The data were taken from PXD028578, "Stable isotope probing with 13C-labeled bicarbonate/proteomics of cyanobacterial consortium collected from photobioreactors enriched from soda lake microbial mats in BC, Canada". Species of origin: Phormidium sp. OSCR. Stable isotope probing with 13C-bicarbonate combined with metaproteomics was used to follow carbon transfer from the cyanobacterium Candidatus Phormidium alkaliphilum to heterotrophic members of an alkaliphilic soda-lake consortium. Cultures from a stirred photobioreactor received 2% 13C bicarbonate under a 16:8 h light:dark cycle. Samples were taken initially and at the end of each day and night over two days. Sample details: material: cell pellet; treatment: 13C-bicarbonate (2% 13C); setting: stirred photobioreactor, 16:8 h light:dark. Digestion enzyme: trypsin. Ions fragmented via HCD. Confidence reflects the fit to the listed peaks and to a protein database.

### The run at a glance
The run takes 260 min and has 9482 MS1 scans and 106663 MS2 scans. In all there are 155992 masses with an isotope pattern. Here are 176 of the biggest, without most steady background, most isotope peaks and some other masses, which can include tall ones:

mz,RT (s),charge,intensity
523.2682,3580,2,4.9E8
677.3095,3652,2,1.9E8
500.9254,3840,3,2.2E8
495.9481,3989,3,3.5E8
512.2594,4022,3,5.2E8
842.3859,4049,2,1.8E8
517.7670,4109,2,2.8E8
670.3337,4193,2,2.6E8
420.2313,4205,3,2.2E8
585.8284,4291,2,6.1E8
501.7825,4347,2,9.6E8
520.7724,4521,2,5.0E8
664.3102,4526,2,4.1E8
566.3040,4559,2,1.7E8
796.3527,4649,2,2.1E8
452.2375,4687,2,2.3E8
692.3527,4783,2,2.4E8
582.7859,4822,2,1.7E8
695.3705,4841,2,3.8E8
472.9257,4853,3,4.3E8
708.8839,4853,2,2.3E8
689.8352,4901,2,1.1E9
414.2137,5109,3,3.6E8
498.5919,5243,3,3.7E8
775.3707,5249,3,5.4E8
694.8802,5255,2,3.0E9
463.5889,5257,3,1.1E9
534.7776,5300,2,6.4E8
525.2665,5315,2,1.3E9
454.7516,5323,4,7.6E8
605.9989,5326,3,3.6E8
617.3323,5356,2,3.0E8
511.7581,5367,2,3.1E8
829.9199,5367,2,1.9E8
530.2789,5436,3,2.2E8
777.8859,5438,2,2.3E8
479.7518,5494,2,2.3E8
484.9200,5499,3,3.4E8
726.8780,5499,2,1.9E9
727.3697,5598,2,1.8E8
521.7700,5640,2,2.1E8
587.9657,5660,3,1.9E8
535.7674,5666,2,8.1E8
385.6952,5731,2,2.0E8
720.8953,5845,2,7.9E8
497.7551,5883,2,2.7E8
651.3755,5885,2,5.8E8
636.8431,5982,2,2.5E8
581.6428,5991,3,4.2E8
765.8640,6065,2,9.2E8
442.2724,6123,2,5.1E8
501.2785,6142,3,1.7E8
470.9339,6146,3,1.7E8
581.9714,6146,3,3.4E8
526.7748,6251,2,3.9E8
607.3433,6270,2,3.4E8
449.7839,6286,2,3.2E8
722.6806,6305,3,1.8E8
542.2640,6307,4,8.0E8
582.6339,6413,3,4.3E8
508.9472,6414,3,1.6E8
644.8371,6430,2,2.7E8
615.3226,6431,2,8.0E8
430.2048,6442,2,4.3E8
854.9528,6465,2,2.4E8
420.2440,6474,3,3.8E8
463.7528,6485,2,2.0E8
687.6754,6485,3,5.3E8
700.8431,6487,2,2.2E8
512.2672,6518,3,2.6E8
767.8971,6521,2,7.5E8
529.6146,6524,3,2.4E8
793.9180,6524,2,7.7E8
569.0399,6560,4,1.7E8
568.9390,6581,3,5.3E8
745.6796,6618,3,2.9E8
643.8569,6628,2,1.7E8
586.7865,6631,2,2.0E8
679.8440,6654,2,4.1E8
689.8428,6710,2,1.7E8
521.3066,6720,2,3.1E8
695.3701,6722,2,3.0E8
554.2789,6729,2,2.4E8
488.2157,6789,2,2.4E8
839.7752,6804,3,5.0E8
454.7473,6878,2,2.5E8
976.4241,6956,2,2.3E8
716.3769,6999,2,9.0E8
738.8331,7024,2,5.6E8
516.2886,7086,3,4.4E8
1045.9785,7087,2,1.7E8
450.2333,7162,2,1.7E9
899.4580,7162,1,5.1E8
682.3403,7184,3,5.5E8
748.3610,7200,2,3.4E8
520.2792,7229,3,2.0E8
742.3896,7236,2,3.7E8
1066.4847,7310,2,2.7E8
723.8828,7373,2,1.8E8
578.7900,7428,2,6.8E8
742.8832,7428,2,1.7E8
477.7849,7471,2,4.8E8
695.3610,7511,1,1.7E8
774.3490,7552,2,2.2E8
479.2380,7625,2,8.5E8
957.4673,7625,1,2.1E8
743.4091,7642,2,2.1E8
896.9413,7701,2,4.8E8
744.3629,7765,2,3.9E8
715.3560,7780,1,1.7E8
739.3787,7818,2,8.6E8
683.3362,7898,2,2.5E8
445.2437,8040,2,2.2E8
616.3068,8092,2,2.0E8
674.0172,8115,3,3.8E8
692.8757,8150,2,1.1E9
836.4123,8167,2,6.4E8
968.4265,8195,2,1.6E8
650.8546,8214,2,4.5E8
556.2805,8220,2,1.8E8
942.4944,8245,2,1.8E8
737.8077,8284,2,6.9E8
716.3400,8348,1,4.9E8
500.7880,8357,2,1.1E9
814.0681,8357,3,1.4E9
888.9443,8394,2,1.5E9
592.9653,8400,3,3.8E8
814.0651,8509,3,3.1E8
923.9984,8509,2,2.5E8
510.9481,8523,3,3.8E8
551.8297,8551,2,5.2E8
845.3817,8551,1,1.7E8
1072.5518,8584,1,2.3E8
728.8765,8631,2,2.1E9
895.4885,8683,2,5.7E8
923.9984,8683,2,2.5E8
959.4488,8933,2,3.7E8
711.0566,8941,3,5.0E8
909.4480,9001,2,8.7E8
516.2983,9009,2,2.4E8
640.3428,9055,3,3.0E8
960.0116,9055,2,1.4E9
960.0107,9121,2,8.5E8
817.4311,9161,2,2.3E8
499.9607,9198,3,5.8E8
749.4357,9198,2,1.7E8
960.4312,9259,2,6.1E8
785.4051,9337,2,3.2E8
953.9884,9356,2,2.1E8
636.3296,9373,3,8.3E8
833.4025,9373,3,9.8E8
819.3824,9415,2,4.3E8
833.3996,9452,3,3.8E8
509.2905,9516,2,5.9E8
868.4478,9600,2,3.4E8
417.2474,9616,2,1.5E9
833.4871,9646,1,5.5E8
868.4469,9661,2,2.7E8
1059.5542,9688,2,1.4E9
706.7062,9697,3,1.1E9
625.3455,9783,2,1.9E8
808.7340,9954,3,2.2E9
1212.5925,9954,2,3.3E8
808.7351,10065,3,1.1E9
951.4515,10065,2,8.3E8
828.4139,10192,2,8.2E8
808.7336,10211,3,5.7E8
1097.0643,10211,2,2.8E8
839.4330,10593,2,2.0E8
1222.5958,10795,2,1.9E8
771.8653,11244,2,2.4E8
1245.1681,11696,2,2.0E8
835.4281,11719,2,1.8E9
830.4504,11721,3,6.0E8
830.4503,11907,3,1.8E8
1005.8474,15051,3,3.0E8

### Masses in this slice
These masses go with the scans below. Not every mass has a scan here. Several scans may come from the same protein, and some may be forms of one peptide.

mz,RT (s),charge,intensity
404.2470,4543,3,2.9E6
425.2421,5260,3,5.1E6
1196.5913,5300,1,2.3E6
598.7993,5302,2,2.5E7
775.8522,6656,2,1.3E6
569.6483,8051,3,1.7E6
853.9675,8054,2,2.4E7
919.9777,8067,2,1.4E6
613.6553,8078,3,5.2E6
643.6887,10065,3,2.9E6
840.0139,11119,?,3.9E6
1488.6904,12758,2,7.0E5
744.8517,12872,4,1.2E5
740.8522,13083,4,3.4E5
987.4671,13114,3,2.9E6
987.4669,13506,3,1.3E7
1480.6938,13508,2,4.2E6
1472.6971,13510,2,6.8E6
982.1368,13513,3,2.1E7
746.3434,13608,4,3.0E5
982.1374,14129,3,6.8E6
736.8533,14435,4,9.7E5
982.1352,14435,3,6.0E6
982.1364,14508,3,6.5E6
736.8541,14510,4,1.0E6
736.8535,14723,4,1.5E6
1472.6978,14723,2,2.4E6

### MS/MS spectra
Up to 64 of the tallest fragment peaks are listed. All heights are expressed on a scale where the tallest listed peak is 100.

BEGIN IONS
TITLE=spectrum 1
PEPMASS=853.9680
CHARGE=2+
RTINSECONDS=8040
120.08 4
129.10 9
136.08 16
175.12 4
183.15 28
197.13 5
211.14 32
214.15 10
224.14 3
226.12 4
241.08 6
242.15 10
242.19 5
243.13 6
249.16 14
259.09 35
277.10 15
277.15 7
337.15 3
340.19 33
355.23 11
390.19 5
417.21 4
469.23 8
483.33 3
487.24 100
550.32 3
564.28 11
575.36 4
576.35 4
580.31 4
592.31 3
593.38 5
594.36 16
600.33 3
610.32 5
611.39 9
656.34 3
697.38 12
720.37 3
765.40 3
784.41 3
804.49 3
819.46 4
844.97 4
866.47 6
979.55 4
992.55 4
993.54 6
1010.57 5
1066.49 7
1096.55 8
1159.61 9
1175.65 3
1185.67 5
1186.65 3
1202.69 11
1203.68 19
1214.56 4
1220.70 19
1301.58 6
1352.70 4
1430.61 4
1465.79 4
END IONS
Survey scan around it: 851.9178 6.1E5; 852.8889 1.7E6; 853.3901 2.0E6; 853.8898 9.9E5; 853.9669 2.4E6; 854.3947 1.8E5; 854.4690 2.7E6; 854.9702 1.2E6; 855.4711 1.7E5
Identified fragments:
277.10 y2+
390.19 y3+
487.24 y4+
600.33 y5+
697.38 y6+
784.41 y7+
1096.55 y10+
1352.70 y12+
1465.79 y13+
242.15 b2+
355.23 b3+
483.33 b4+
611.39 b5+
1220.70 b11+
259.09 y2-H2O+
469.23 y4-H2O+
224.14 b2-H2O+
593.38 b5-H2O+
594.36 b5-NH3+
819.46 b7-NH3+
992.55 b9-H2O+
993.54 b9-NH3+
1202.69 b11-H2O+
1203.68 b11-NH3+
214.15 a2+
844.97 prec-H2O++
183.15 PL-CO internal
211.14 PL internal
226.12 QP internal
242.19 LK internal
243.13 LE internal
340.19 PLE internal
550.32 PLPLE internal
610.32 PQSSPL internal
Peptide call: QLLKQPQSSPLPLEE
Confidence in the match: almost certain

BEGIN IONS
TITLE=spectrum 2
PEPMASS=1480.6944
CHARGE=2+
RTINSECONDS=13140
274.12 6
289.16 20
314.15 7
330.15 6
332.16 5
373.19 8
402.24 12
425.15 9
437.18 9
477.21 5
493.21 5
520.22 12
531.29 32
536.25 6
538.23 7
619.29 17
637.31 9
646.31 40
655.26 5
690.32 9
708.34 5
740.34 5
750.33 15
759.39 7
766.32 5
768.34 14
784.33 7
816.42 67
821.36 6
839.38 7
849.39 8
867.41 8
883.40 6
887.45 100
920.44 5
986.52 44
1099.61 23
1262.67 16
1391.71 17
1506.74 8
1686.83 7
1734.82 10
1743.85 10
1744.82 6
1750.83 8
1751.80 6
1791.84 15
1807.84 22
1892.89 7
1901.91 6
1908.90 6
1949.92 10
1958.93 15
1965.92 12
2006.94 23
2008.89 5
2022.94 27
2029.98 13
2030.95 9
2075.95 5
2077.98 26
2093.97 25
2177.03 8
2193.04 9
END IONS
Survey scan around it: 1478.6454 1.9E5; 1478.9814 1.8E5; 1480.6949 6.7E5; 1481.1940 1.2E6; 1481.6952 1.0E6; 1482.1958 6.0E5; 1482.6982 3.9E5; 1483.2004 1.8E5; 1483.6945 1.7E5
Identified fragments:
289.16 y2+
402.24 y3+
531.29 y4+
646.31 y5+
759.39 y6+
816.42 y7+
887.45 y8+
986.52 y9+
1099.61 y10+
1262.67 y11+
1391.71 y12+
1506.74 y13+
1750.83 y15+
1807.84 y16+
1908.90 y17+
1965.92 y18+
2022.94 y19+
2093.97 y20+
2193.04 y21+
332.16 b3+
655.26 b5+
768.34 b6+
867.41 b7+
1686.83 y15-CH4SO+
1743.85 y16-CH4SO+
1901.91 y18-CH4SO+
1958.93 y19-CH4SO+
2029.98 y20-CH4SO+
2075.95 y20-H2O+
314.15 b3-H2O+
477.21 b4-H2O+
750.33 b6-H2O+
849.39 b7-H2O+
920.44 b8-H2O+
740.34 a6+
274.12 C(cam)L internal
373.19 C(cam)LV internal
425.15 TYC(cam) internal
437.18 YC(cam)L internal
536.25 YC(cam)LV internal
538.23 TYC(cam)L internal
Peptide call: MVTYC(cam)LVAGGTGPM(ox)DEYLVAGIDEINR
Confidence in the match: almost certain

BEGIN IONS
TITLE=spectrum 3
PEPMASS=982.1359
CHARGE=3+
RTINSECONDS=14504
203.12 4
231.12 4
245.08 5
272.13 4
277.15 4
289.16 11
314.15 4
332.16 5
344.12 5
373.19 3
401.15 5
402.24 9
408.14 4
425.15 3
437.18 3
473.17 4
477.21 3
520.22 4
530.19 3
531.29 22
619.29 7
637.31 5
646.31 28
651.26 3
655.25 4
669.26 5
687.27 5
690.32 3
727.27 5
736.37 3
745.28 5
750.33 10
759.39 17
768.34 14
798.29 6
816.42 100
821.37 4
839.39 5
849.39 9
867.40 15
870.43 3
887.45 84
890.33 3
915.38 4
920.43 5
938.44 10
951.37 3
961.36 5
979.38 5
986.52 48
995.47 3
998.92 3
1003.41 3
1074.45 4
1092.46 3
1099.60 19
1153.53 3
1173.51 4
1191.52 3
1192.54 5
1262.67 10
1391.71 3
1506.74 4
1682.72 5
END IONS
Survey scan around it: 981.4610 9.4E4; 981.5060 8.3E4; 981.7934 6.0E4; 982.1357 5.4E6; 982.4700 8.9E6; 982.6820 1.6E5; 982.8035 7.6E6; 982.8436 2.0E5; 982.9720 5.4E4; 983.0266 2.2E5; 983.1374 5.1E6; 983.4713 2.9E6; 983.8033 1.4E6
Compared with scan 2, the neutral mass is about 15.99 Da lighter. The peaks in common include that scan's y6+, y7+, y8+, y9+, y10+, y11+, y12+ and y13+.
Identified fragments:
289.16 y2+
402.24 y3+
531.29 y4+
646.31 y5+
759.39 y6+
816.42 y7+
887.45 y8+
986.52 y9+
1099.60 y10+
1262.67 y11+
1391.71 y12+
1506.74 y13+
231.12 b2+
332.16 b3+
655.25 b5+
768.34 b6+
867.40 b7+
938.44 b8+
995.47 b9+
1153.53 b11+
1682.72 b16+
272.13 y2-NH3+
870.43 y8-NH3+
314.15 b3-H2O+
477.21 b4-H2O+
750.33 b6-H2O+
849.39 b7-H2O+
920.43 b8-H2O+
1192.54 b12-H2O+
203.12 a2+
245.08 DE internal
277.15 YL internal
344.12 PMD internal
373.19 C(cam)LV internal
401.15 GPMD internal
408.14 DEY internal
425.15 TYC(cam) internal
437.18 YC(cam)L internal
473.17 PMDE internal
Peptide call: MVTYC(cam)LVAGGTGPMDEYLVAGIDEINR
Confidence in the match: almost certain

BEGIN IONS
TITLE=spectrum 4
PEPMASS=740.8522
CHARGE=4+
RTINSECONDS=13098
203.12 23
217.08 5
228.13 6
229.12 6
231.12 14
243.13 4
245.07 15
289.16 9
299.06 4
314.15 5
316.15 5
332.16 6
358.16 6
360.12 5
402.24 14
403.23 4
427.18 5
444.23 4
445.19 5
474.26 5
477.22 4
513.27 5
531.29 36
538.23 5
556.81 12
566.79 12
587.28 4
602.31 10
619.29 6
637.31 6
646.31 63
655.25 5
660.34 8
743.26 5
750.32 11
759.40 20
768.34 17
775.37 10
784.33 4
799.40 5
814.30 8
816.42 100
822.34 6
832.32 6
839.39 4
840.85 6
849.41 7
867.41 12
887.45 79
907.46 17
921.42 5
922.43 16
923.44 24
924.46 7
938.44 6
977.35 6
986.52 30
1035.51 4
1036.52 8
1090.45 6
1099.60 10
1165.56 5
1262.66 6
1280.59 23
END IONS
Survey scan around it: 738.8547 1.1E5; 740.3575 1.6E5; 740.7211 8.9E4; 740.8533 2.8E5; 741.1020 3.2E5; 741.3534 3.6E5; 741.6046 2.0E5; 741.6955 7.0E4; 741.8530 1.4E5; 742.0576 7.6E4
Same neutral mass as scan 2, in a different charge state. The peaks in common include that scan's y4+, y5+, y6+, y7+, y8+, y9+, y10+ and y11+.
Identified fragments:
289.16 y2+
402.24 y3+
531.29 y4+
646.31 y5+
759.40 y6+
816.42 y7+
887.45 y8+
444.23 y8++
986.52 y9+
1099.60 y10+
1262.66 y11+
231.12 b2+
332.16 b3+
655.25 b5+
768.34 b6+
867.41 b7+
938.44 b8+
513.27 y4-H2O+
799.40 y7-NH3+
314.15 b3-H2O+
477.22 b4-H2O+
750.32 b6-H2O+
203.12 a2+
217.08 DE-CO internal
228.13 IN internal
229.12 ID internal
243.13 EI internal
245.07 DE internal
358.16 IDE internal
360.12 PM(ox)D internal
538.23 TYC(cam)L internal
Peptide call: MVTYC(cam)LVAGGTGPM(ox)DEYLVAGIDEINR
Confidence in the match: almost certain

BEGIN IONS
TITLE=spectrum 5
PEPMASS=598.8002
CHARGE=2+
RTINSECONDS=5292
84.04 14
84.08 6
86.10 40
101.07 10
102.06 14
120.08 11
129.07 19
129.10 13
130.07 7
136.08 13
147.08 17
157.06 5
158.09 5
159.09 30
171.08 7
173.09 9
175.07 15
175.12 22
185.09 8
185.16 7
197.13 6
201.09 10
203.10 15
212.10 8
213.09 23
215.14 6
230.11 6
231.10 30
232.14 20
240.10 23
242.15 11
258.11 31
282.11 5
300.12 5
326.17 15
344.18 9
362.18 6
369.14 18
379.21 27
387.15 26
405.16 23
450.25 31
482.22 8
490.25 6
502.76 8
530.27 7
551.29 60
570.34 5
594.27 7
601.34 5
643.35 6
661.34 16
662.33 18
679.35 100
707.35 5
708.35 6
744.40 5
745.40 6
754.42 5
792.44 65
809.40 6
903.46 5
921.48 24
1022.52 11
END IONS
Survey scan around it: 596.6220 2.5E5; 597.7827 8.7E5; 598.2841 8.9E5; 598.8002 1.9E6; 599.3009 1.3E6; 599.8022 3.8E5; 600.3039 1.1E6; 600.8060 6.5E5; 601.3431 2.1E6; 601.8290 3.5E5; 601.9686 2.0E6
Identified fragments:
175.12 y1+
232.14 y2+
379.21 y3+
450.25 y4+
551.29 y5+
679.35 y6+
792.44 y7+
921.48 y8+
1022.52 y9+
175.07 b2+
405.16 b4+
158.09 y1-NH3+
362.18 y3-NH3+
661.34 y6-H2O+
662.33 y6-NH3+
502.76 y9-H2O++
157.06 b2-H2O+
258.11 b3-H2O+
387.15 b4-H2O+
147.08 a2+
173.09 TA internal
203.10 TE-CO internal
212.10 QT-H2O internal
213.09 TE-H2O internal
230.11 QT internal
231.10 TE internal
242.15 IQ internal
326.17 TEI-H2O internal
344.18 TEI internal
84.04 imm. E-H2O
86.10 imm. L/I
101.07 imm. Q
102.06 imm. E
120.08 imm. F
Peptide call: SSTEIQTAFGR
Confidence in the match: almost certain

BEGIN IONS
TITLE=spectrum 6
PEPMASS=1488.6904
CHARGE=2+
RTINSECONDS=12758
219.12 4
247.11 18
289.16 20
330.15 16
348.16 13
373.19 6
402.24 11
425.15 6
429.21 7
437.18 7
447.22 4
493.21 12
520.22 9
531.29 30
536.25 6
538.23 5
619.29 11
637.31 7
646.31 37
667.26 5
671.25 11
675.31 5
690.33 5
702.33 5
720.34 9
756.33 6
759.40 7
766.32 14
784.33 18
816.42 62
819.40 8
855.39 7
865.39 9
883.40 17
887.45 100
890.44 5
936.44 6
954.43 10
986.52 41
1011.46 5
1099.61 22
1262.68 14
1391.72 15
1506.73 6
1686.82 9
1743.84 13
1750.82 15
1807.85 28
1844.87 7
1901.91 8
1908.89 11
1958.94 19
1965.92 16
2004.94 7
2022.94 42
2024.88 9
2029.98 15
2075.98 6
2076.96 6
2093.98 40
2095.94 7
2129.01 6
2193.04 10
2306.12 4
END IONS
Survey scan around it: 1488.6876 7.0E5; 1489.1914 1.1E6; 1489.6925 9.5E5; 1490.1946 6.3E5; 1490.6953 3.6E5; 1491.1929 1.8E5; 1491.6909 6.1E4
Relative to scan 4, the neutral mass is about 15.99 Da heavier. Recurring here: that scan's y4+, y5+, y6+, y7+, y8+, y9+, y10+ and y11+. Moved by the same mass: scan 4's b3+ to 348.16, b5+ to 671.25, b6+ to 784.33, b7+ to 883.40, b8+ to 954.43.
Identified fragments:
289.16 y2+
402.24 y3+
531.29 y4+
646.31 y5+
759.40 y6+
816.42 y7+
887.45 y8+
986.52 y9+
1099.61 y10+
1262.68 y11+
1391.72 y12+
1506.73 y13+
1750.82 y15+
1807.85 y16+
1908.89 y17+
1965.92 y18+
2022.94 y19+
2093.98 y20+
2193.04 y21+
2306.12 y22+
247.11 b2+
348.16 b3+
671.25 b5+
784.33 b6+
883.40 b7+
954.43 b8+
1011.46 b9+
1686.82 y15-CH4SO+
1743.84 y16-CH4SO+
1901.91 y18-CH4SO+
1958.94 y19-CH4SO+
2004.94 y19-H2O+
2029.98 y20-CH4SO+
2076.96 y20-NH3+
330.15 b3-H2O+
447.22 b4-CH4SO+
493.21 b4-H2O+
720.34 b6-CH4SO+
766.32 b6-H2O+
819.40 b7-CH4SO+
865.39 b7-H2O+
890.44 b8-CH4SO+
936.44 b8-H2O+
219.12 a2+
373.19 C(cam)LV internal
425.15 TYC(cam) internal
437.18 YC(cam)L internal
536.25 YC(cam)LV internal
538.23 TYC(cam)L internal
Peptide call: M(ox)VTYC(cam)LVAGGTGPM(ox)DEYLVAGIDEINR
Confidence in the match: almost certain

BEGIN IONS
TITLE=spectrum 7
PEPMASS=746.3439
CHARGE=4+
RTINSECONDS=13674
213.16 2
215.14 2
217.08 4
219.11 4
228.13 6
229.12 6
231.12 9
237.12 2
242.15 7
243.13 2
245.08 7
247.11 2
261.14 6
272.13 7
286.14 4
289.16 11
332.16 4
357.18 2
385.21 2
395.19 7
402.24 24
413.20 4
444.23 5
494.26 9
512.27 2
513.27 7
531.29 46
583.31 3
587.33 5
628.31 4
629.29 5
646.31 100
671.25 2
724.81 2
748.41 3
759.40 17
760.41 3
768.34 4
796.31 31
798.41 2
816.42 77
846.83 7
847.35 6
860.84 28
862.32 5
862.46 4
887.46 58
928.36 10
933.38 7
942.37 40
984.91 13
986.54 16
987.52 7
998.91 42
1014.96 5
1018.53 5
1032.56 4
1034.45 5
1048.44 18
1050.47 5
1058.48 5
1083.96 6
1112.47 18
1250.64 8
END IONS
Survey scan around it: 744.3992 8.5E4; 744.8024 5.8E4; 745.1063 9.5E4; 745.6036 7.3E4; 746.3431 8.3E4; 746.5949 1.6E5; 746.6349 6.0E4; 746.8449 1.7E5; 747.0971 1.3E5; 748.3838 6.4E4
Identified fragments:
289.16 y2+
402.24 y3+
531.29 y4+
646.31 y5+
759.40 y6+
816.42 y7+
887.46 y8+
444.23 y8++
1058.48 y20++
231.12 b2+
332.16 b3+
768.34 b6+
272.13 y2-NH3+
385.21 y3-NH3+
513.27 y4-H2O+
628.31 y5-H2O+
629.29 y5-NH3+
798.41 y7-H2O+
213.16 LV internal
215.14 EI-CO internal
217.08 DE-CO internal
228.13 IN internal
229.12 ID internal
242.15 AGI internal
243.13 EI internal
245.08 DE internal
286.14 GID internal
357.18 EIN internal
Peptide call: MVTYC(cam)LVAGGTGPM(ox)DEYLVAGIDEINR and a sodium ion in place of a proton (+21.982 Da), position not fixed by the fragments
Confidence in the match: about even

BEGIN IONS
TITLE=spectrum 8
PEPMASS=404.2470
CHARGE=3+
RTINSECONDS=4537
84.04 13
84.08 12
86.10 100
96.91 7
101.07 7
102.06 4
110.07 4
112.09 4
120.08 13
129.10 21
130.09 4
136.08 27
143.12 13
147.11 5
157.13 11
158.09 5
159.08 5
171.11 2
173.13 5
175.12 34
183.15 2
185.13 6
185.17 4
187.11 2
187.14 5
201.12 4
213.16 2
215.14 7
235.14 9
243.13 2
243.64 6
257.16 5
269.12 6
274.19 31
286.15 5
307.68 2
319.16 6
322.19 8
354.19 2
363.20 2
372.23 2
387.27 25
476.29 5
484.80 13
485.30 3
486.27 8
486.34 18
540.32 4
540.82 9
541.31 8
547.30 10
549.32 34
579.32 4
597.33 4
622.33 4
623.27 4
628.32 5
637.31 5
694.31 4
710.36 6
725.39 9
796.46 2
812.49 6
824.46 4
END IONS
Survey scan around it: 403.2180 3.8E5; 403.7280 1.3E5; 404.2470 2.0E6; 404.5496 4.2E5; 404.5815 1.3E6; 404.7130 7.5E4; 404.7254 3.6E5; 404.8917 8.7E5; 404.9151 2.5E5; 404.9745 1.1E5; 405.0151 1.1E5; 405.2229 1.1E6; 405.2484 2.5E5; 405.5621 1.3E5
Identified fragments:
175.12 y1+
274.19 y2+
387.27 y3+
486.34 y4+
812.49 y7+
484.80 y8++
549.32 y9++
243.13 b2+
597.33 b5+
725.39 b6+
363.20 b6++
824.46 b7+
158.09 y1-NH3+
257.16 y2-NH3+
476.29 y8-NH3++
540.32 y9-H2O++
540.82 y9-NH3++
579.32 b5-H2O+
354.19 b6-H2O++
215.14 a2+
796.46 a7+
185.17 VL-CO internal
213.16 VL internal
286.15 ER internal
84.04 imm. E-H2O
86.10 imm. L/I
101.07 imm. Q
102.06 imm. E
112.09 imm. R-NH3
Peptide call: IERPTQVLVR
Confidence in the match: almost certain

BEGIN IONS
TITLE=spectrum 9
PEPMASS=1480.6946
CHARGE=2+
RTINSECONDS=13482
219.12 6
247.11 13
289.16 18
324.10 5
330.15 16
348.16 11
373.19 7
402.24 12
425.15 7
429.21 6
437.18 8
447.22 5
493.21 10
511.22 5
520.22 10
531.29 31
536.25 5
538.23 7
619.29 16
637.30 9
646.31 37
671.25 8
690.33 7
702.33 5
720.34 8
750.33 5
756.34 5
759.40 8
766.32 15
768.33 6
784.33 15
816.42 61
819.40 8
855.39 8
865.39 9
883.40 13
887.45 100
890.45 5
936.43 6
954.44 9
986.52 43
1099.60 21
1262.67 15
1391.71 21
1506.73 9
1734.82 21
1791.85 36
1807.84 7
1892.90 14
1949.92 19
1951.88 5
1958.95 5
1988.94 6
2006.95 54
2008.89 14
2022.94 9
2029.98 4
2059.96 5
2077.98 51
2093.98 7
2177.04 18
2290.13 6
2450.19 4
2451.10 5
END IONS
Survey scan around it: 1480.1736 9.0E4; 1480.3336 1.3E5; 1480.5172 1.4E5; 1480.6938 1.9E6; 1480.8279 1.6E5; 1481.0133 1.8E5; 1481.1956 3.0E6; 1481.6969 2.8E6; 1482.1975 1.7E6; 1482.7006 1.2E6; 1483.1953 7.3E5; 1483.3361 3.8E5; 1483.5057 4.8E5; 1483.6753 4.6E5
Same precursor as scan 2, but 6 min later. A modification may sit on another residue here, which would move the fragments between the two sites. The peaks in common include that scan's y6+, y7+, y8+, y9+, y10+, y11+, y12+ and y13+.
Identified fragments:
289.16 y2+
402.24 y3+
531.29 y4+
646.31 y5+
759.40 y6+
816.42 y7+
887.45 y8+
986.52 y9+
1099.60 y10+
1262.67 y11+
1391.71 y12+
1506.73 y13+
1734.82 y15+
1791.85 y16+
1892.90 y17+
1949.92 y18+
2006.95 y19+
2077.98 y20+
2177.04 y21+
2290.13 y22+
247.11 b2+
348.16 b3+
511.22 b4+
671.25 b5+
784.33 b6+
883.40 b7+
954.44 b8+
1988.94 y19-H2O+
2059.96 y20-H2O+
330.15 b3-H2O+
447.22 b4-CH4SO+
493.21 b4-H2O+
720.34 b6-CH4SO+
766.32 b6-H2O+
819.40 b7-CH4SO+
865.39 b7-H2O+
936.43 b8-H2O+
219.12 a2+
756.34 a6+
324.10 YC(cam) internal
373.19 C(cam)LV internal
425.15 TYC(cam) internal
437.18 YC(cam)L internal
536.25 YC(cam)LV internal
538.23 TYC(cam)L internal
Peptide call: M(ox)VTYC(cam)LVAGGTGPMDEYLVAGIDEINR
Confidence in the match: almost certain

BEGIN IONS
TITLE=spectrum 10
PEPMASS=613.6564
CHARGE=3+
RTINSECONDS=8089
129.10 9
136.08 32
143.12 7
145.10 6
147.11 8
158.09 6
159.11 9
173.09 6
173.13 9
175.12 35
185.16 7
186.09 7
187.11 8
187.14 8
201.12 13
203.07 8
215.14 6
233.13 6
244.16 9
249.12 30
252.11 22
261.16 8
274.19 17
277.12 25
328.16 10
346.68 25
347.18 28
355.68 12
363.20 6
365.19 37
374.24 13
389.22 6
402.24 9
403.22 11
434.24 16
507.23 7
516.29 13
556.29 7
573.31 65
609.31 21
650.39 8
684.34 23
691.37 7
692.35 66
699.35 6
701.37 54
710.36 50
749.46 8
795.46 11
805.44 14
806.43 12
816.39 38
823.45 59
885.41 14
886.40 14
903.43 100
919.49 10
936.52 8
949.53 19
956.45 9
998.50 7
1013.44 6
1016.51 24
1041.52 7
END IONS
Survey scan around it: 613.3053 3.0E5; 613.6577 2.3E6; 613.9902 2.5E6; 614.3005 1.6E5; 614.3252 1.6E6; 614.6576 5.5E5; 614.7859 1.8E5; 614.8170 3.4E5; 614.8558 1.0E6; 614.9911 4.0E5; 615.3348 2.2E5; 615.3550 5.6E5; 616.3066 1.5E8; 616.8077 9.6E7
Identified fragments:
175.12 y1+
274.19 y2+
402.24 y3+
516.29 y4+
573.31 y5+
701.37 y6+
816.39 y7+
903.43 y8+
1016.51 y9+
252.11 b2+
365.19 b3+
609.31 b5+
710.36 b6+
355.68 b6++
823.45 b7+
936.52 b8+
158.09 y1-NH3+
556.29 y5-NH3+
684.34 y6-NH3+
885.41 y8-H2O+
886.40 y8-NH3+
998.50 y9-H2O+
347.18 b3-H2O+
692.35 b6-H2O+
346.68 b6-H2O++
805.44 b7-H2O+
403.22 b7-H2O++
173.13 LS-CO internal
187.14 TL-CO internal
201.12 LS internal
203.07 SD internal
215.14 TL internal
249.12 FT internal
Peptide call: HNLPFTLLSDQGNQVR
Confidence in the match: almost certain
Probable co-eluting peptide: FEAEVYILNK, 2+, precursor 613.33. Ions: y1+ 147.11, y2+ 261.16, b2+ 277.12, y3+ 374.24, y5+ 650.39, y6+ 749.46, y8+ 949.53

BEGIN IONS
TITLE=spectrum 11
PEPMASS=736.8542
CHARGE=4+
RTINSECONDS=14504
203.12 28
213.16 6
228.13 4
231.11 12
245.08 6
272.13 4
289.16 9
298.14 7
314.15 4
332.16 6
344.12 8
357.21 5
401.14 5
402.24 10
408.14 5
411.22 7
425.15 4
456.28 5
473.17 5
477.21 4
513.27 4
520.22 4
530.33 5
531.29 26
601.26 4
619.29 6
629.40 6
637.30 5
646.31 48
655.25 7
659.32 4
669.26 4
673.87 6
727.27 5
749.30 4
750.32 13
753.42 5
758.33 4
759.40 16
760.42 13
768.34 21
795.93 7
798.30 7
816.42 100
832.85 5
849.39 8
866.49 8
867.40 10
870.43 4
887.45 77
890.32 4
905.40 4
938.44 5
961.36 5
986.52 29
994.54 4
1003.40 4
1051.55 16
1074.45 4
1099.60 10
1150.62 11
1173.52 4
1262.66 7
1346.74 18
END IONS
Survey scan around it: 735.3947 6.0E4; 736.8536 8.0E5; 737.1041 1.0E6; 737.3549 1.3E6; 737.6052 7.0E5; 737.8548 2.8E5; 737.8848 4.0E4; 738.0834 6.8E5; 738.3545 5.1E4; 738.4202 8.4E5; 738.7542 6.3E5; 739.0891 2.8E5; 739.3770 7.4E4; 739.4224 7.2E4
Same neutral mass as scan 3, at another charge and at about the same time. The peaks in common include that scan's y4+, y5+, y6+, y7+, y8+, y9+, y10+ and y11+.
Identified fragments:
289.16 y2+
402.24 y3+
531.29 y4+
646.31 y5+
759.40 y6+
816.42 y7+
887.45 y8+
986.52 y9+
1099.60 y10+
1262.66 y11+
231.11 b2+
332.16 b3+
655.25 b5+
768.34 b6+
867.40 b7+
938.44 b8+
272.13 y2-NH3+
513.27 y4-H2O+
870.43 y8-NH3+
314.15 b3-H2O+
477.21 b4-H2O+
750.32 b6-H2O+
849.39 b7-H2O+
203.12 a2+
213.16 LV internal
228.13 IN internal
245.08 DE internal
344.12 PMD internal
401.14 GPMD internal
408.14 DEY internal
425.15 TYC(cam) internal
473.17 PMDE internal
Peptide call: MVTYC(cam)LVAGGTGPMDEYLVAGIDEINR
Confidence in the match: almost certain

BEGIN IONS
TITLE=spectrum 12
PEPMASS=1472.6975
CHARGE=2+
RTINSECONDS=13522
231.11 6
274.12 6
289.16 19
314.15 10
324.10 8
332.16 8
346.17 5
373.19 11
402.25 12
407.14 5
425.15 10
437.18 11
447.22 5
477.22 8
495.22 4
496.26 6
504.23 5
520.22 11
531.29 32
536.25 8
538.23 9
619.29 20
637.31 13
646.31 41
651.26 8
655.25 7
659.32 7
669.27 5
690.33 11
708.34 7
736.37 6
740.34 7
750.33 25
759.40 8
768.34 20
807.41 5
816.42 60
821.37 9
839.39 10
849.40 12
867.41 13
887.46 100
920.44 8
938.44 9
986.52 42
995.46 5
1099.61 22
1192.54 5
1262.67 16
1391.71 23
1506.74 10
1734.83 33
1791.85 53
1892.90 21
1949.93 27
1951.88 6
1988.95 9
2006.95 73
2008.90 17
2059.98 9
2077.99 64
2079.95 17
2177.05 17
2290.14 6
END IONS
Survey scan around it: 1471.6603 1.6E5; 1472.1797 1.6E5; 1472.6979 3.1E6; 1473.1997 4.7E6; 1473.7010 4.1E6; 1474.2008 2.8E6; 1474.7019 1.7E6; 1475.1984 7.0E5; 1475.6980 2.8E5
Same neutral mass as scan 3, at another charge, but 16 min earlier. Shared peaks include that scan's y6+, y7+, y8+, y9+, y10+, y11+, y12+ and y13+.
Identified fragments:
289.16 y2+
402.25 y3+
531.29 y4+
646.31 y5+
759.40 y6+
816.42 y7+
887.46 y8+
986.52 y9+
1099.61 y10+
1262.67 y11+
1391.71 y12+
1506.74 y13+
1734.83 y15+
1791.85 y16+
1892.90 y17+
1949.93 y18+
2006.95 y19+
2077.99 y20+
2177.05 y21+
2290.14 y22+
231.11 b2+
332.16 b3+
495.22 b4+
655.25 b5+
768.34 b6+
867.41 b7+
938.44 b8+
995.46 b9+
1988.95 y19-H2O+
2059.98 y20-H2O+
314.15 b3-H2O+
477.22 b4-H2O+
750.33 b6-H2O+
849.40 b7-H2O+
920.44 b8-H2O+
1192.54 b12-H2O+
740.34 a6+
274.12 C(cam)L internal
324.10 YC(cam) internal
373.19 C(cam)LV internal
407.14 TYC(cam)-H2O internal
425.15 TYC(cam) internal
437.18 YC(cam)L internal
536.25 YC(cam)LV internal
538.23 TYC(cam)L internal
Peptide call: MVTYC(cam)LVAGGTGPMDEYLVAGIDEINR
Confidence in the match: almost certain

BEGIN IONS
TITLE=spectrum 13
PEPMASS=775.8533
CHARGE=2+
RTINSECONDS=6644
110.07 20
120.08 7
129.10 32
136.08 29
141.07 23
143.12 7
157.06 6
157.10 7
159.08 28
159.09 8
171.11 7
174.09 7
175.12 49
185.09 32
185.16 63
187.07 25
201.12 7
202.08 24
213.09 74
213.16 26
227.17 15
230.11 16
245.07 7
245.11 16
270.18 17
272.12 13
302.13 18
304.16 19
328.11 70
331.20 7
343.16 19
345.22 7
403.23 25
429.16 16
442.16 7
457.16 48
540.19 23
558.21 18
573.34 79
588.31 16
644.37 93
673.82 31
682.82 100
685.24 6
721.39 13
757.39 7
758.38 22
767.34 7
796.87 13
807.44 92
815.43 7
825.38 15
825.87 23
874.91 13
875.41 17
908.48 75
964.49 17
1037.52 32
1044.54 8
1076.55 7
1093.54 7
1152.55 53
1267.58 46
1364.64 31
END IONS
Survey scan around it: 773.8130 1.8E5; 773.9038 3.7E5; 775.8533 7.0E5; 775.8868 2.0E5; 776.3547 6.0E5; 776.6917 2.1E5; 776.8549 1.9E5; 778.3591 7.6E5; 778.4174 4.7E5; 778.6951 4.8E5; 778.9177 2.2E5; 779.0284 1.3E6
Identified fragments:
175.12 y1+
304.16 y2+
403.23 y3+
573.34 y5+
644.37 y6+
807.44 y7+
908.48 y8+
1037.52 y9+
1152.55 y10+
1267.58 y11+
1364.64 y12+
682.82 y12++
187.07 b2+
673.82 y12-H2O++
159.08 a2+
767.34 prec-NH3++
143.12 GL-CO internal
171.11 GL internal
185.09 PD-CO internal
185.16 LV-CO internal
213.09 PD internal
213.16 LV internal
245.07 DE internal
270.18 GLV internal
328.11 PDD internal
457.16 EPDD internal
558.21 PDDET internal
136.08 imm. Y
Peptide call: GEPDDETYAGLVER
Confidence in the match: almost certain

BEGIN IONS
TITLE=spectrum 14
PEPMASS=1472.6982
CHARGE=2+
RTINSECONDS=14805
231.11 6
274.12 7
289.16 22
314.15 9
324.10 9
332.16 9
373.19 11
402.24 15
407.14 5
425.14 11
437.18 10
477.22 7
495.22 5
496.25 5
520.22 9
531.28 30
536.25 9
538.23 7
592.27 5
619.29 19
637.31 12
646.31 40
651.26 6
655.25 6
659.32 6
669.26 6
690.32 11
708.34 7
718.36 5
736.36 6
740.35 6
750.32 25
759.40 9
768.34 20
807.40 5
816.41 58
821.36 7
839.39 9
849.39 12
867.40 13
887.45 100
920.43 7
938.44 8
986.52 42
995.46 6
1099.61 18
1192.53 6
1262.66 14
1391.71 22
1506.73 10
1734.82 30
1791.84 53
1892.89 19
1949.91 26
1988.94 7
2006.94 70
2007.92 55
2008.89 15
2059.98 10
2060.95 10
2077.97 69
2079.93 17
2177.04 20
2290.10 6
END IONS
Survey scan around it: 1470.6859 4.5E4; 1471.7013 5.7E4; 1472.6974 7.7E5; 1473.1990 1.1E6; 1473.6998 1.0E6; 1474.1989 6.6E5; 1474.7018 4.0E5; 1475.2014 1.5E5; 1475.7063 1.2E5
The same precursor as scan 12, but 21 min later. Recurring here: that scan's y15+, y16+, y17+, y18+, y19+, y20+, y21+ and y22+.
Identified fragments:
289.16 y2+
402.24 y3+
531.28 y4+
646.31 y5+
759.40 y6+
816.41 y7+
887.45 y8+
986.52 y9+
1099.61 y10+
1262.66 y11+
1391.71 y12+
1506.73 y13+
1734.82 y15+
1791.84 y16+
1892.89 y17+
1949.91 y18+
2006.94 y19+
2077.97 y20+
2177.04 y21+
2290.10 y22+
231.11 b2+
332.16 b3+
495.22 b4+
655.25 b5+
768.34 b6+
867.40 b7+
938.44 b8+
995.46 b9+
1988.94 y19-H2O+
2059.98 y20-H2O+
2060.95 y20-NH3+
314.15 b3-H2O+
477.22 b4-H2O+
750.32 b6-H2O+
849.39 b7-H2O+
920.43 b8-H2O+
1192.53 b12-H2O+
740.35 a6+
274.12 C(cam)L internal
324.10 YC(cam) internal
373.19 C(cam)LV internal
407.14 TYC(cam)-H2O internal
425.14 TYC(cam) internal
437.18 YC(cam)L internal
536.25 YC(cam)LV internal
538.23 TYC(cam)L internal
Peptide call: MVTYC(cam)LVAGGTGPMDEYLVAGIDEINR
Confidence in the match: almost certain

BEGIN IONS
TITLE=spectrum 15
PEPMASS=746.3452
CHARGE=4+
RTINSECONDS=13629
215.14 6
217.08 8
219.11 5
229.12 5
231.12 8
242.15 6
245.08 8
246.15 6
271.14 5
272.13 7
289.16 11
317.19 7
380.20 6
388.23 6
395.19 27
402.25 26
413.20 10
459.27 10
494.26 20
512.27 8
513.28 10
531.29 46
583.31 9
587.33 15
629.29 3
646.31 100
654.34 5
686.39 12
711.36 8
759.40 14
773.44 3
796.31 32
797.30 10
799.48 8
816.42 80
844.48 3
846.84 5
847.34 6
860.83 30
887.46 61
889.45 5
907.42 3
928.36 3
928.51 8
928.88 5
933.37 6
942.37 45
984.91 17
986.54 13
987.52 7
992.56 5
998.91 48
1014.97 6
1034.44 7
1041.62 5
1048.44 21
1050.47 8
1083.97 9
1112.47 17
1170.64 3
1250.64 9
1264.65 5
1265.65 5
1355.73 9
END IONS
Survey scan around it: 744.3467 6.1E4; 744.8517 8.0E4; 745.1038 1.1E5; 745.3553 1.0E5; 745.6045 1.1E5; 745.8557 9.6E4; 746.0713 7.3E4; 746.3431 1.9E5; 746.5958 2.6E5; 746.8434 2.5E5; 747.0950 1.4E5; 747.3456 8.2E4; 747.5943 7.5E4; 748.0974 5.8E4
Identified fragments:
289.16 y2+
402.25 y3+
531.29 y4+
646.31 y5+
759.40 y6+
380.20 y6++
816.42 y7+
887.46 y8+
986.54 y9+
907.42 y16++
1014.97 y19++
272.13 y2-NH3+
513.28 y4-H2O+
629.29 y5-NH3+
219.11 a2+
217.08 DE-CO internal
229.12 ID internal
242.15 AGI internal
245.08 DE internal
Peptide call: M(ox)VTYC(cam)LVAGGTGPMDEYLVAGIDEINR with a sodium ion in place of a proton (+21.982 Da); the site is not settled
Confidence in the match: less likely
Alternatives: MVTYC(cam)LVAGGTGPM(ox)DEYLVAGIDEINR with a sodium ion in place of a proton (+21.982 Da); the site is not settled - less likely
Too few site-determining ions to place the modification firmly.

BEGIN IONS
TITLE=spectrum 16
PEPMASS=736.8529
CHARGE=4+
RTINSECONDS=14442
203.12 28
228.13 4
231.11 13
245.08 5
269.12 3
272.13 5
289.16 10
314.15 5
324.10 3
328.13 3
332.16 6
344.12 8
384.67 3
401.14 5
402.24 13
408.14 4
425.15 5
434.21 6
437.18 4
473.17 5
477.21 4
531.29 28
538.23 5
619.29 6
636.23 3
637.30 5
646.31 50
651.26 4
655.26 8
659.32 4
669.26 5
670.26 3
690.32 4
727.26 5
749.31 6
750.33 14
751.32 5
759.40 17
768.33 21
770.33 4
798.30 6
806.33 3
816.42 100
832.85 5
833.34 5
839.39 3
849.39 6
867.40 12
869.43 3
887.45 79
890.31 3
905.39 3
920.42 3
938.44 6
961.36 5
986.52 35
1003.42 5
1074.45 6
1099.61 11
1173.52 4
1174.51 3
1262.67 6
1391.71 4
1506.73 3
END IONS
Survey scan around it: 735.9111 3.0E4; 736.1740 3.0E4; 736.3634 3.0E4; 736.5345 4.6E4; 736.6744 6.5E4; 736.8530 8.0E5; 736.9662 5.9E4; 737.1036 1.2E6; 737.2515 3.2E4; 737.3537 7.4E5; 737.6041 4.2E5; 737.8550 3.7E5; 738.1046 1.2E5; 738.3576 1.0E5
The same neutral mass as scan 14, in a different charge state, but 6 min earlier. Shared peaks include scan 14's y6+, y7+, y8+, y9+, y10+, y11+, y12+ and y13+.
Identified fragments:
289.16 y2+
402.24 y3+
531.29 y4+
646.31 y5+
759.40 y6+
816.42 y7+
887.45 y8+
986.52 y9+
1099.61 y10+
1262.67 y11+
1391.71 y12+
1506.73 y13+
231.11 b2+
332.16 b3+
655.26 b5+
768.33 b6+
867.40 b7+
938.44 b8+
272.13 y2-NH3+
314.15 b3-H2O+
477.21 b4-H2O+
750.33 b6-H2O+
849.39 b7-H2O+
920.42 b8-H2O+
203.12 a2+
228.13 IN internal
245.08 DE internal
324.10 YC(cam) internal
344.12 PMD internal
401.14 GPMD internal
408.14 DEY internal
425.15 TYC(cam) internal
437.18 YC(cam)L internal
473.17 PMDE internal
538.23 TYC(cam)L internal
636.23 PMDEY internal
749.31 PMDEYL internal
Peptide call: MVTYC(cam)LVAGGTGPMDEYLVAGIDEINR
Confidence in the match: almost certain

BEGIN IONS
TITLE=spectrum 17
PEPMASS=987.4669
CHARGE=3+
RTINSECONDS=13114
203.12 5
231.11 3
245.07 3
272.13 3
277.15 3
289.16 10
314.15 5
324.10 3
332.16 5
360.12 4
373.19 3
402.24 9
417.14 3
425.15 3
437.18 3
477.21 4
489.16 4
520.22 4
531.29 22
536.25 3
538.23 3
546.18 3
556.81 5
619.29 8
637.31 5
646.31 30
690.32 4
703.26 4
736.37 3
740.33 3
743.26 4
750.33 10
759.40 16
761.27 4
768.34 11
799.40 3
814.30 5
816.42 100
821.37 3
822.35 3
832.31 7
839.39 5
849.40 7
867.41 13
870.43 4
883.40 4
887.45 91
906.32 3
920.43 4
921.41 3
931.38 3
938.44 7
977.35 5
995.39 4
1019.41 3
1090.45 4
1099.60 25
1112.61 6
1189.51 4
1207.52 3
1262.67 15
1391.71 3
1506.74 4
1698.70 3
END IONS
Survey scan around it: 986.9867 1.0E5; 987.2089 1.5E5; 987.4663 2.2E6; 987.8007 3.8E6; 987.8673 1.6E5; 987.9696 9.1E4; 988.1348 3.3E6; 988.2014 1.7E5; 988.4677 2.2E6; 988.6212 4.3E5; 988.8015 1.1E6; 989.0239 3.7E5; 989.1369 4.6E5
The same neutral mass as scan 4, in a different charge state and at about the same time. The peaks in common include scan 4's y3+, y4+, y5+, y6+, y7+, y8+, y10+ and y11+.
Identified fragments:
289.16 y2+
402.24 y3+
531.29 y4+
646.31 y5+
759.40 y6+
816.42 y7+
887.45 y8+
1099.60 y10+
1262.67 y11+
1391.71 y12+
1506.74 y13+
231.11 b2+
332.16 b3+
768.34 b6+
867.41 b7+
938.44 b8+
1698.70 b16+
272.13 y2-NH3+
799.40 y7-NH3+
870.43 y8-NH3+
314.15 b3-H2O+
477.21 b4-H2O+
750.33 b6-H2O+
920.43 b8-H2O+
203.12 a2+
245.07 DE internal
277.15 YL internal
324.10 YC(cam) internal
360.12 PM(ox)D internal
373.19 C(cam)LV internal
417.14 GPM(ox)D internal
425.15 TYC(cam) internal
437.18 YC(cam)L internal
489.16 PM(ox)DE internal
536.25 YC(cam)LV internal
538.23 TYC(cam)L internal
Peptide call: MVTYC(cam)LVAGGTGPM(ox)DEYLVAGIDEINR
Confidence in the match: almost certain

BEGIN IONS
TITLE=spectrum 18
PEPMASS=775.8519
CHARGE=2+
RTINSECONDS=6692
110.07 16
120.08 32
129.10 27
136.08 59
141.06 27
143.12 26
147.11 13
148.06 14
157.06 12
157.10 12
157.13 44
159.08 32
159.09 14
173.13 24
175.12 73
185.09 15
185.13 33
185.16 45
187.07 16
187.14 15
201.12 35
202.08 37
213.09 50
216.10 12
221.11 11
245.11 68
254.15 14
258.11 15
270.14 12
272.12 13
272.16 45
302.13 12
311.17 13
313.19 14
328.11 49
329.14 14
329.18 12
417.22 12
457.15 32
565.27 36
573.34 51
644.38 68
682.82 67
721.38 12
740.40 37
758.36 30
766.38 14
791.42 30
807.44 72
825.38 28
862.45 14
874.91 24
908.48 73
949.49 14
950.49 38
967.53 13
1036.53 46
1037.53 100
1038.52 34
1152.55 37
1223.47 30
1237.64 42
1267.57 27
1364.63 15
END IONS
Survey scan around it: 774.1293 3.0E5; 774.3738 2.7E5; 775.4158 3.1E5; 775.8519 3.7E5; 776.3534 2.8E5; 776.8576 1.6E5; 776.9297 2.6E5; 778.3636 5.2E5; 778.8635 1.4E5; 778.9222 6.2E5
Same precursor as scan 13. The peaks in common include that scan's y6+, y7+, y8+, y9+, y10+, y11+, y12+ and y12++.
Identified fragments:
175.12 y1+
573.34 y5+
644.38 y6+
807.44 y7+
908.48 y8+
1037.53 y9+
1152.55 y10+
1267.57 y11+
1364.63 y12+
682.82 y12++
187.07 b2+
159.08 a2+
328.11 PDD internal
136.08 imm. Y
Peptide call: GEPDDETYAGLVER
Confidence in the match: almost certain

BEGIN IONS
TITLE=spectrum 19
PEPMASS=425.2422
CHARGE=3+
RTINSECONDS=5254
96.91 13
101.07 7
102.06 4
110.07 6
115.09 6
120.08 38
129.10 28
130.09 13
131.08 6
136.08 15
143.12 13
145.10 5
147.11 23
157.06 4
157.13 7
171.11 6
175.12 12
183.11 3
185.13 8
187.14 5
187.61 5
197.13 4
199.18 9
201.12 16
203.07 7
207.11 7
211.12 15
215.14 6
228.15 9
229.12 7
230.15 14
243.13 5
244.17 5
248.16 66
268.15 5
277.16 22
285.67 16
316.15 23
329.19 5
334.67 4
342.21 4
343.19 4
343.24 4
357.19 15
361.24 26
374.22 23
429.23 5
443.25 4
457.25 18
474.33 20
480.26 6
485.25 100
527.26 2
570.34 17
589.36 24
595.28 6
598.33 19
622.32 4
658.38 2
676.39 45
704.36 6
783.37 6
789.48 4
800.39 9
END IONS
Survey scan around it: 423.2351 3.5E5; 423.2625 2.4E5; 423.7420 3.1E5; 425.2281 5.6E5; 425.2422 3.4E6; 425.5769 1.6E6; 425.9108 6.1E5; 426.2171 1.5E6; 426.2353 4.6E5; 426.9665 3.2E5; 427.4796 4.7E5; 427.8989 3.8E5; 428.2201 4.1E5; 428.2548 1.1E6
Identified fragments: no assignments
Peptide call: unassigned

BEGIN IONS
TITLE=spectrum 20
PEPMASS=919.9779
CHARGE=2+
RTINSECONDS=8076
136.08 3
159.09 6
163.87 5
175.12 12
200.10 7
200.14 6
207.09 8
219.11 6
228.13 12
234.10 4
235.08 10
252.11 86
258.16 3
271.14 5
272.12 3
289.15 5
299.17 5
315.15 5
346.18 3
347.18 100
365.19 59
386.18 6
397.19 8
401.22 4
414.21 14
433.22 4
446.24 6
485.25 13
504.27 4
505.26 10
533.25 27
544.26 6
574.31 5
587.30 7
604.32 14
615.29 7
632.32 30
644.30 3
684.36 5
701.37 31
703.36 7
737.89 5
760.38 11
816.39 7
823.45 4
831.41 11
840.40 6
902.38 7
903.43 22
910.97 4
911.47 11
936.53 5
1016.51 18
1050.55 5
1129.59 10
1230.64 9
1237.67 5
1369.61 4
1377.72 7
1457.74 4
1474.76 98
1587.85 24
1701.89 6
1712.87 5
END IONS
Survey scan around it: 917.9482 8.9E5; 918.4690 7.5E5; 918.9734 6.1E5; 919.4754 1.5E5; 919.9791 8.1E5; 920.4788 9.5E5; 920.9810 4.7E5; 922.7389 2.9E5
Same neutral mass as scan 10, at another charge and at about the same time. Shared peaks include that scan's b3+, b7+, b8+, y1+, y6+, y7+, y8+ and y9+.
Identified fragments:
175.12 y1+
701.37 y6+
816.39 y7+
903.43 y8+
1016.51 y9+
1129.59 y10+
1230.64 y11+
1377.72 y12+
1474.76 y13+
737.89 y13++
1587.85 y14+
1701.89 y15+
252.11 b2+
365.19 b3+
823.45 b7+
936.53 b8+
1457.74 y13-NH3+
234.10 b2-H2O+
235.08 b2-NH3+
347.18 b3-H2O+
910.97 prec-H2O++
911.47 prec-NH3++
200.14 NL-CO internal
228.13 NL internal
346.18 PFT internal
Peptide call: HNLPFTLLSDQGNQVR
Confidence in the match: almost certain

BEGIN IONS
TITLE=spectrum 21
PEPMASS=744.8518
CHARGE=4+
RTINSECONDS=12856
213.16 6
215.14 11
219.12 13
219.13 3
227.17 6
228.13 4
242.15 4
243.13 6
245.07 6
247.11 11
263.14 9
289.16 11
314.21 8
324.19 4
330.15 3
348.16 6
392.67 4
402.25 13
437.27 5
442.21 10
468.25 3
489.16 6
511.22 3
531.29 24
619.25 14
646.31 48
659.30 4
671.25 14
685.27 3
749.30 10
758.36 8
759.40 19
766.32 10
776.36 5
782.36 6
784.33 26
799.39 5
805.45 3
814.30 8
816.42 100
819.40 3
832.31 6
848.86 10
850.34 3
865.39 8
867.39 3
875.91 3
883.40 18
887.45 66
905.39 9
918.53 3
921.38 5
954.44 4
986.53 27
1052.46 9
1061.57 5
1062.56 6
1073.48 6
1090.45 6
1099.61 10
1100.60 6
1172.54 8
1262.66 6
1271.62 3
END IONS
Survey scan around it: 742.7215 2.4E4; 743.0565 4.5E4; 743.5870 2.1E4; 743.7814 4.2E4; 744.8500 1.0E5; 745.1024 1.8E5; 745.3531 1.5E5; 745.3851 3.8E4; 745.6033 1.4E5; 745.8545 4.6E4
Same neutral mass as scan 6, at another charge, but 2 min later. The peaks in common include scan 6's y4+, y5+, y6+, y7+, y8+, y9+, y10+ and y11+.
Identified fragments:
289.16 y2+
402.25 y3+
531.29 y4+
646.31 y5+
759.40 y6+
816.42 y7+
887.45 y8+
986.53 y9+
1099.61 y10+
1262.66 y11+
875.91 y15++
247.11 b2+
348.16 b3+
511.22 b4+
671.25 b5+
784.33 b6+
883.40 b7+
954.44 b8+
799.39 y7-NH3+
867.39 y15-NH3++
330.15 b3-H2O+
766.32 b6-H2O+
819.40 b7-CH4SO+
865.39 b7-H2O+
219.12 a2+
213.16 LV internal
215.14 EI-CO internal
228.13 IN internal
242.15 AGI internal
243.13 EI internal
245.07 DE internal
489.16 PM(ox)DE internal
Peptide call: M(ox)VTYC(cam)LVAGGTGPM(ox)DEYLVAGIDEINR
Confidence in the match: almost certain

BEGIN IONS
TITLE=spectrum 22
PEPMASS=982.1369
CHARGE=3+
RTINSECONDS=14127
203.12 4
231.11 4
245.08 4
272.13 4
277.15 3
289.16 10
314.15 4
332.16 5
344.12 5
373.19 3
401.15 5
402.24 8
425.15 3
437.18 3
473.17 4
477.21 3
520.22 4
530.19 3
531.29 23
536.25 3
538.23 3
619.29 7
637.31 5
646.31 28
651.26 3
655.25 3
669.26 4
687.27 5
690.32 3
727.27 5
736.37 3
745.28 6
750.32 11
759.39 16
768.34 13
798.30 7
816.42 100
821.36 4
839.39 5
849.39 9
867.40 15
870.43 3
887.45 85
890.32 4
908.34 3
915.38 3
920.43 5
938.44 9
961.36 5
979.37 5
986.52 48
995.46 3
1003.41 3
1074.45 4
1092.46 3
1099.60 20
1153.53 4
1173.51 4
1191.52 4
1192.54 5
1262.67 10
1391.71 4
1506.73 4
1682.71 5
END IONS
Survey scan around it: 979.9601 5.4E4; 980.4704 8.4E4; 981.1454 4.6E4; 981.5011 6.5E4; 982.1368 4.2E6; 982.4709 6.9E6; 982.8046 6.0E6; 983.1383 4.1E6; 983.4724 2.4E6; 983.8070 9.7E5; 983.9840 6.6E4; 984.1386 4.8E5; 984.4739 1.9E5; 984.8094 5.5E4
Same neutral mass as scan 11, in a different charge state, but 6 min earlier. The peaks in common include that scan's y4+, y5+, y6+, y7+, y8+, y9+, y10+ and y11+.
Identified fragments:
289.16 y2+
402.24 y3+
531.29 y4+
646.31 y5+
759.39 y6+
816.42 y7+
887.45 y8+
986.52 y9+
1099.60 y10+
1262.67 y11+
1391.71 y12+
1506.73 y13+
231.11 b2+
332.16 b3+
655.25 b5+
768.34 b6+
867.40 b7+
938.44 b8+
995.46 b9+
1153.53 b11+
1682.71 b16+
272.13 y2-NH3+
870.43 y8-NH3+
314.15 b3-H2O+
477.21 b4-H2O+
750.32 b6-H2O+
849.39 b7-H2O+
920.43 b8-H2O+
1192.54 b12-H2O+
203.12 a2+
245.08 DE internal
277.15 YL internal
344.12 PMD internal
373.19 C(cam)LV internal
401.15 GPMD internal
425.15 TYC(cam) internal
437.18 YC(cam)L internal
473.17 PMDE internal
536.25 YC(cam)LV internal
538.23 TYC(cam)L internal
Peptide call: MVTYC(cam)LVAGGTGPMDEYLVAGIDEINR
Confidence in the match: almost certain

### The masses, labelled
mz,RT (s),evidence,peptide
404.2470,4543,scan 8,IERPTQVLVR
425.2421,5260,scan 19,unlabelled
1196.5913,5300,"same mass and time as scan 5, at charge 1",SSTEIQTAFGR
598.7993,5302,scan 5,SSTEIQTAFGR
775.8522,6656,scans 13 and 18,GEPDDETYAGLVER
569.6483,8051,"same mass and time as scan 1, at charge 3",QLLKQPQSSPLPLEE
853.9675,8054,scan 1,QLLKQPQSSPLPLEE
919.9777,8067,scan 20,HNLPFTLLSDQGNQVR
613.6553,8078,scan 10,HNLPFTLLSDQGNQVR
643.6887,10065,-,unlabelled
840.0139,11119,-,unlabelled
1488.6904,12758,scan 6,M(ox)VTYC(cam)LVAGGTGPM(ox)DEYLVAGIDEINR
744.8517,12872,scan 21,M(ox)VTYC(cam)LVAGGTGPM(ox)DEYLVAGIDEINR
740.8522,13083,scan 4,MVTYC(cam)LVAGGTGPM(ox)DEYLVAGIDEINR
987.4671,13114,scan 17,MVTYC(cam)LVAGGTGPM(ox)DEYLVAGIDEINR
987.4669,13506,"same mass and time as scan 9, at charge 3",M(ox)VTYC(cam)LVAGGTGPMDEYLVAGIDEINR
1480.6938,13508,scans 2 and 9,M(ox)VTYC(cam)LVAGGTGPMDEYLVAGIDEINR
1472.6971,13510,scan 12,MVTYC(cam)LVAGGTGPMDEYLVAGIDEINR
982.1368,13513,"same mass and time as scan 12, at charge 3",MVTYC(cam)LVAGGTGPMDEYLVAGIDEINR
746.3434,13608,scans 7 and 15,"MVTYC(cam)LVAGGTGPM(ox)DEYLVAGIDEINR, carrying a sodium ion in place of a proton (+21.982 Da) at an undetermined site (only a guess)"
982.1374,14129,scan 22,MVTYC(cam)LVAGGTGPMDEYLVAGIDEINR
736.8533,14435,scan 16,MVTYC(cam)LVAGGTGPMDEYLVAGIDEINR
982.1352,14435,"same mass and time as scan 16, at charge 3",MVTYC(cam)LVAGGTGPMDEYLVAGIDEINR
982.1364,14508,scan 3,MVTYC(cam)LVAGGTGPMDEYLVAGIDEINR
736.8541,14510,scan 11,MVTYC(cam)LVAGGTGPMDEYLVAGIDEINR
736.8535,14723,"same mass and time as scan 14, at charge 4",MVTYC(cam)LVAGGTGPMDEYLVAGIDEINR
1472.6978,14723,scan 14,MVTYC(cam)LVAGGTGPMDEYLVAGIDEINR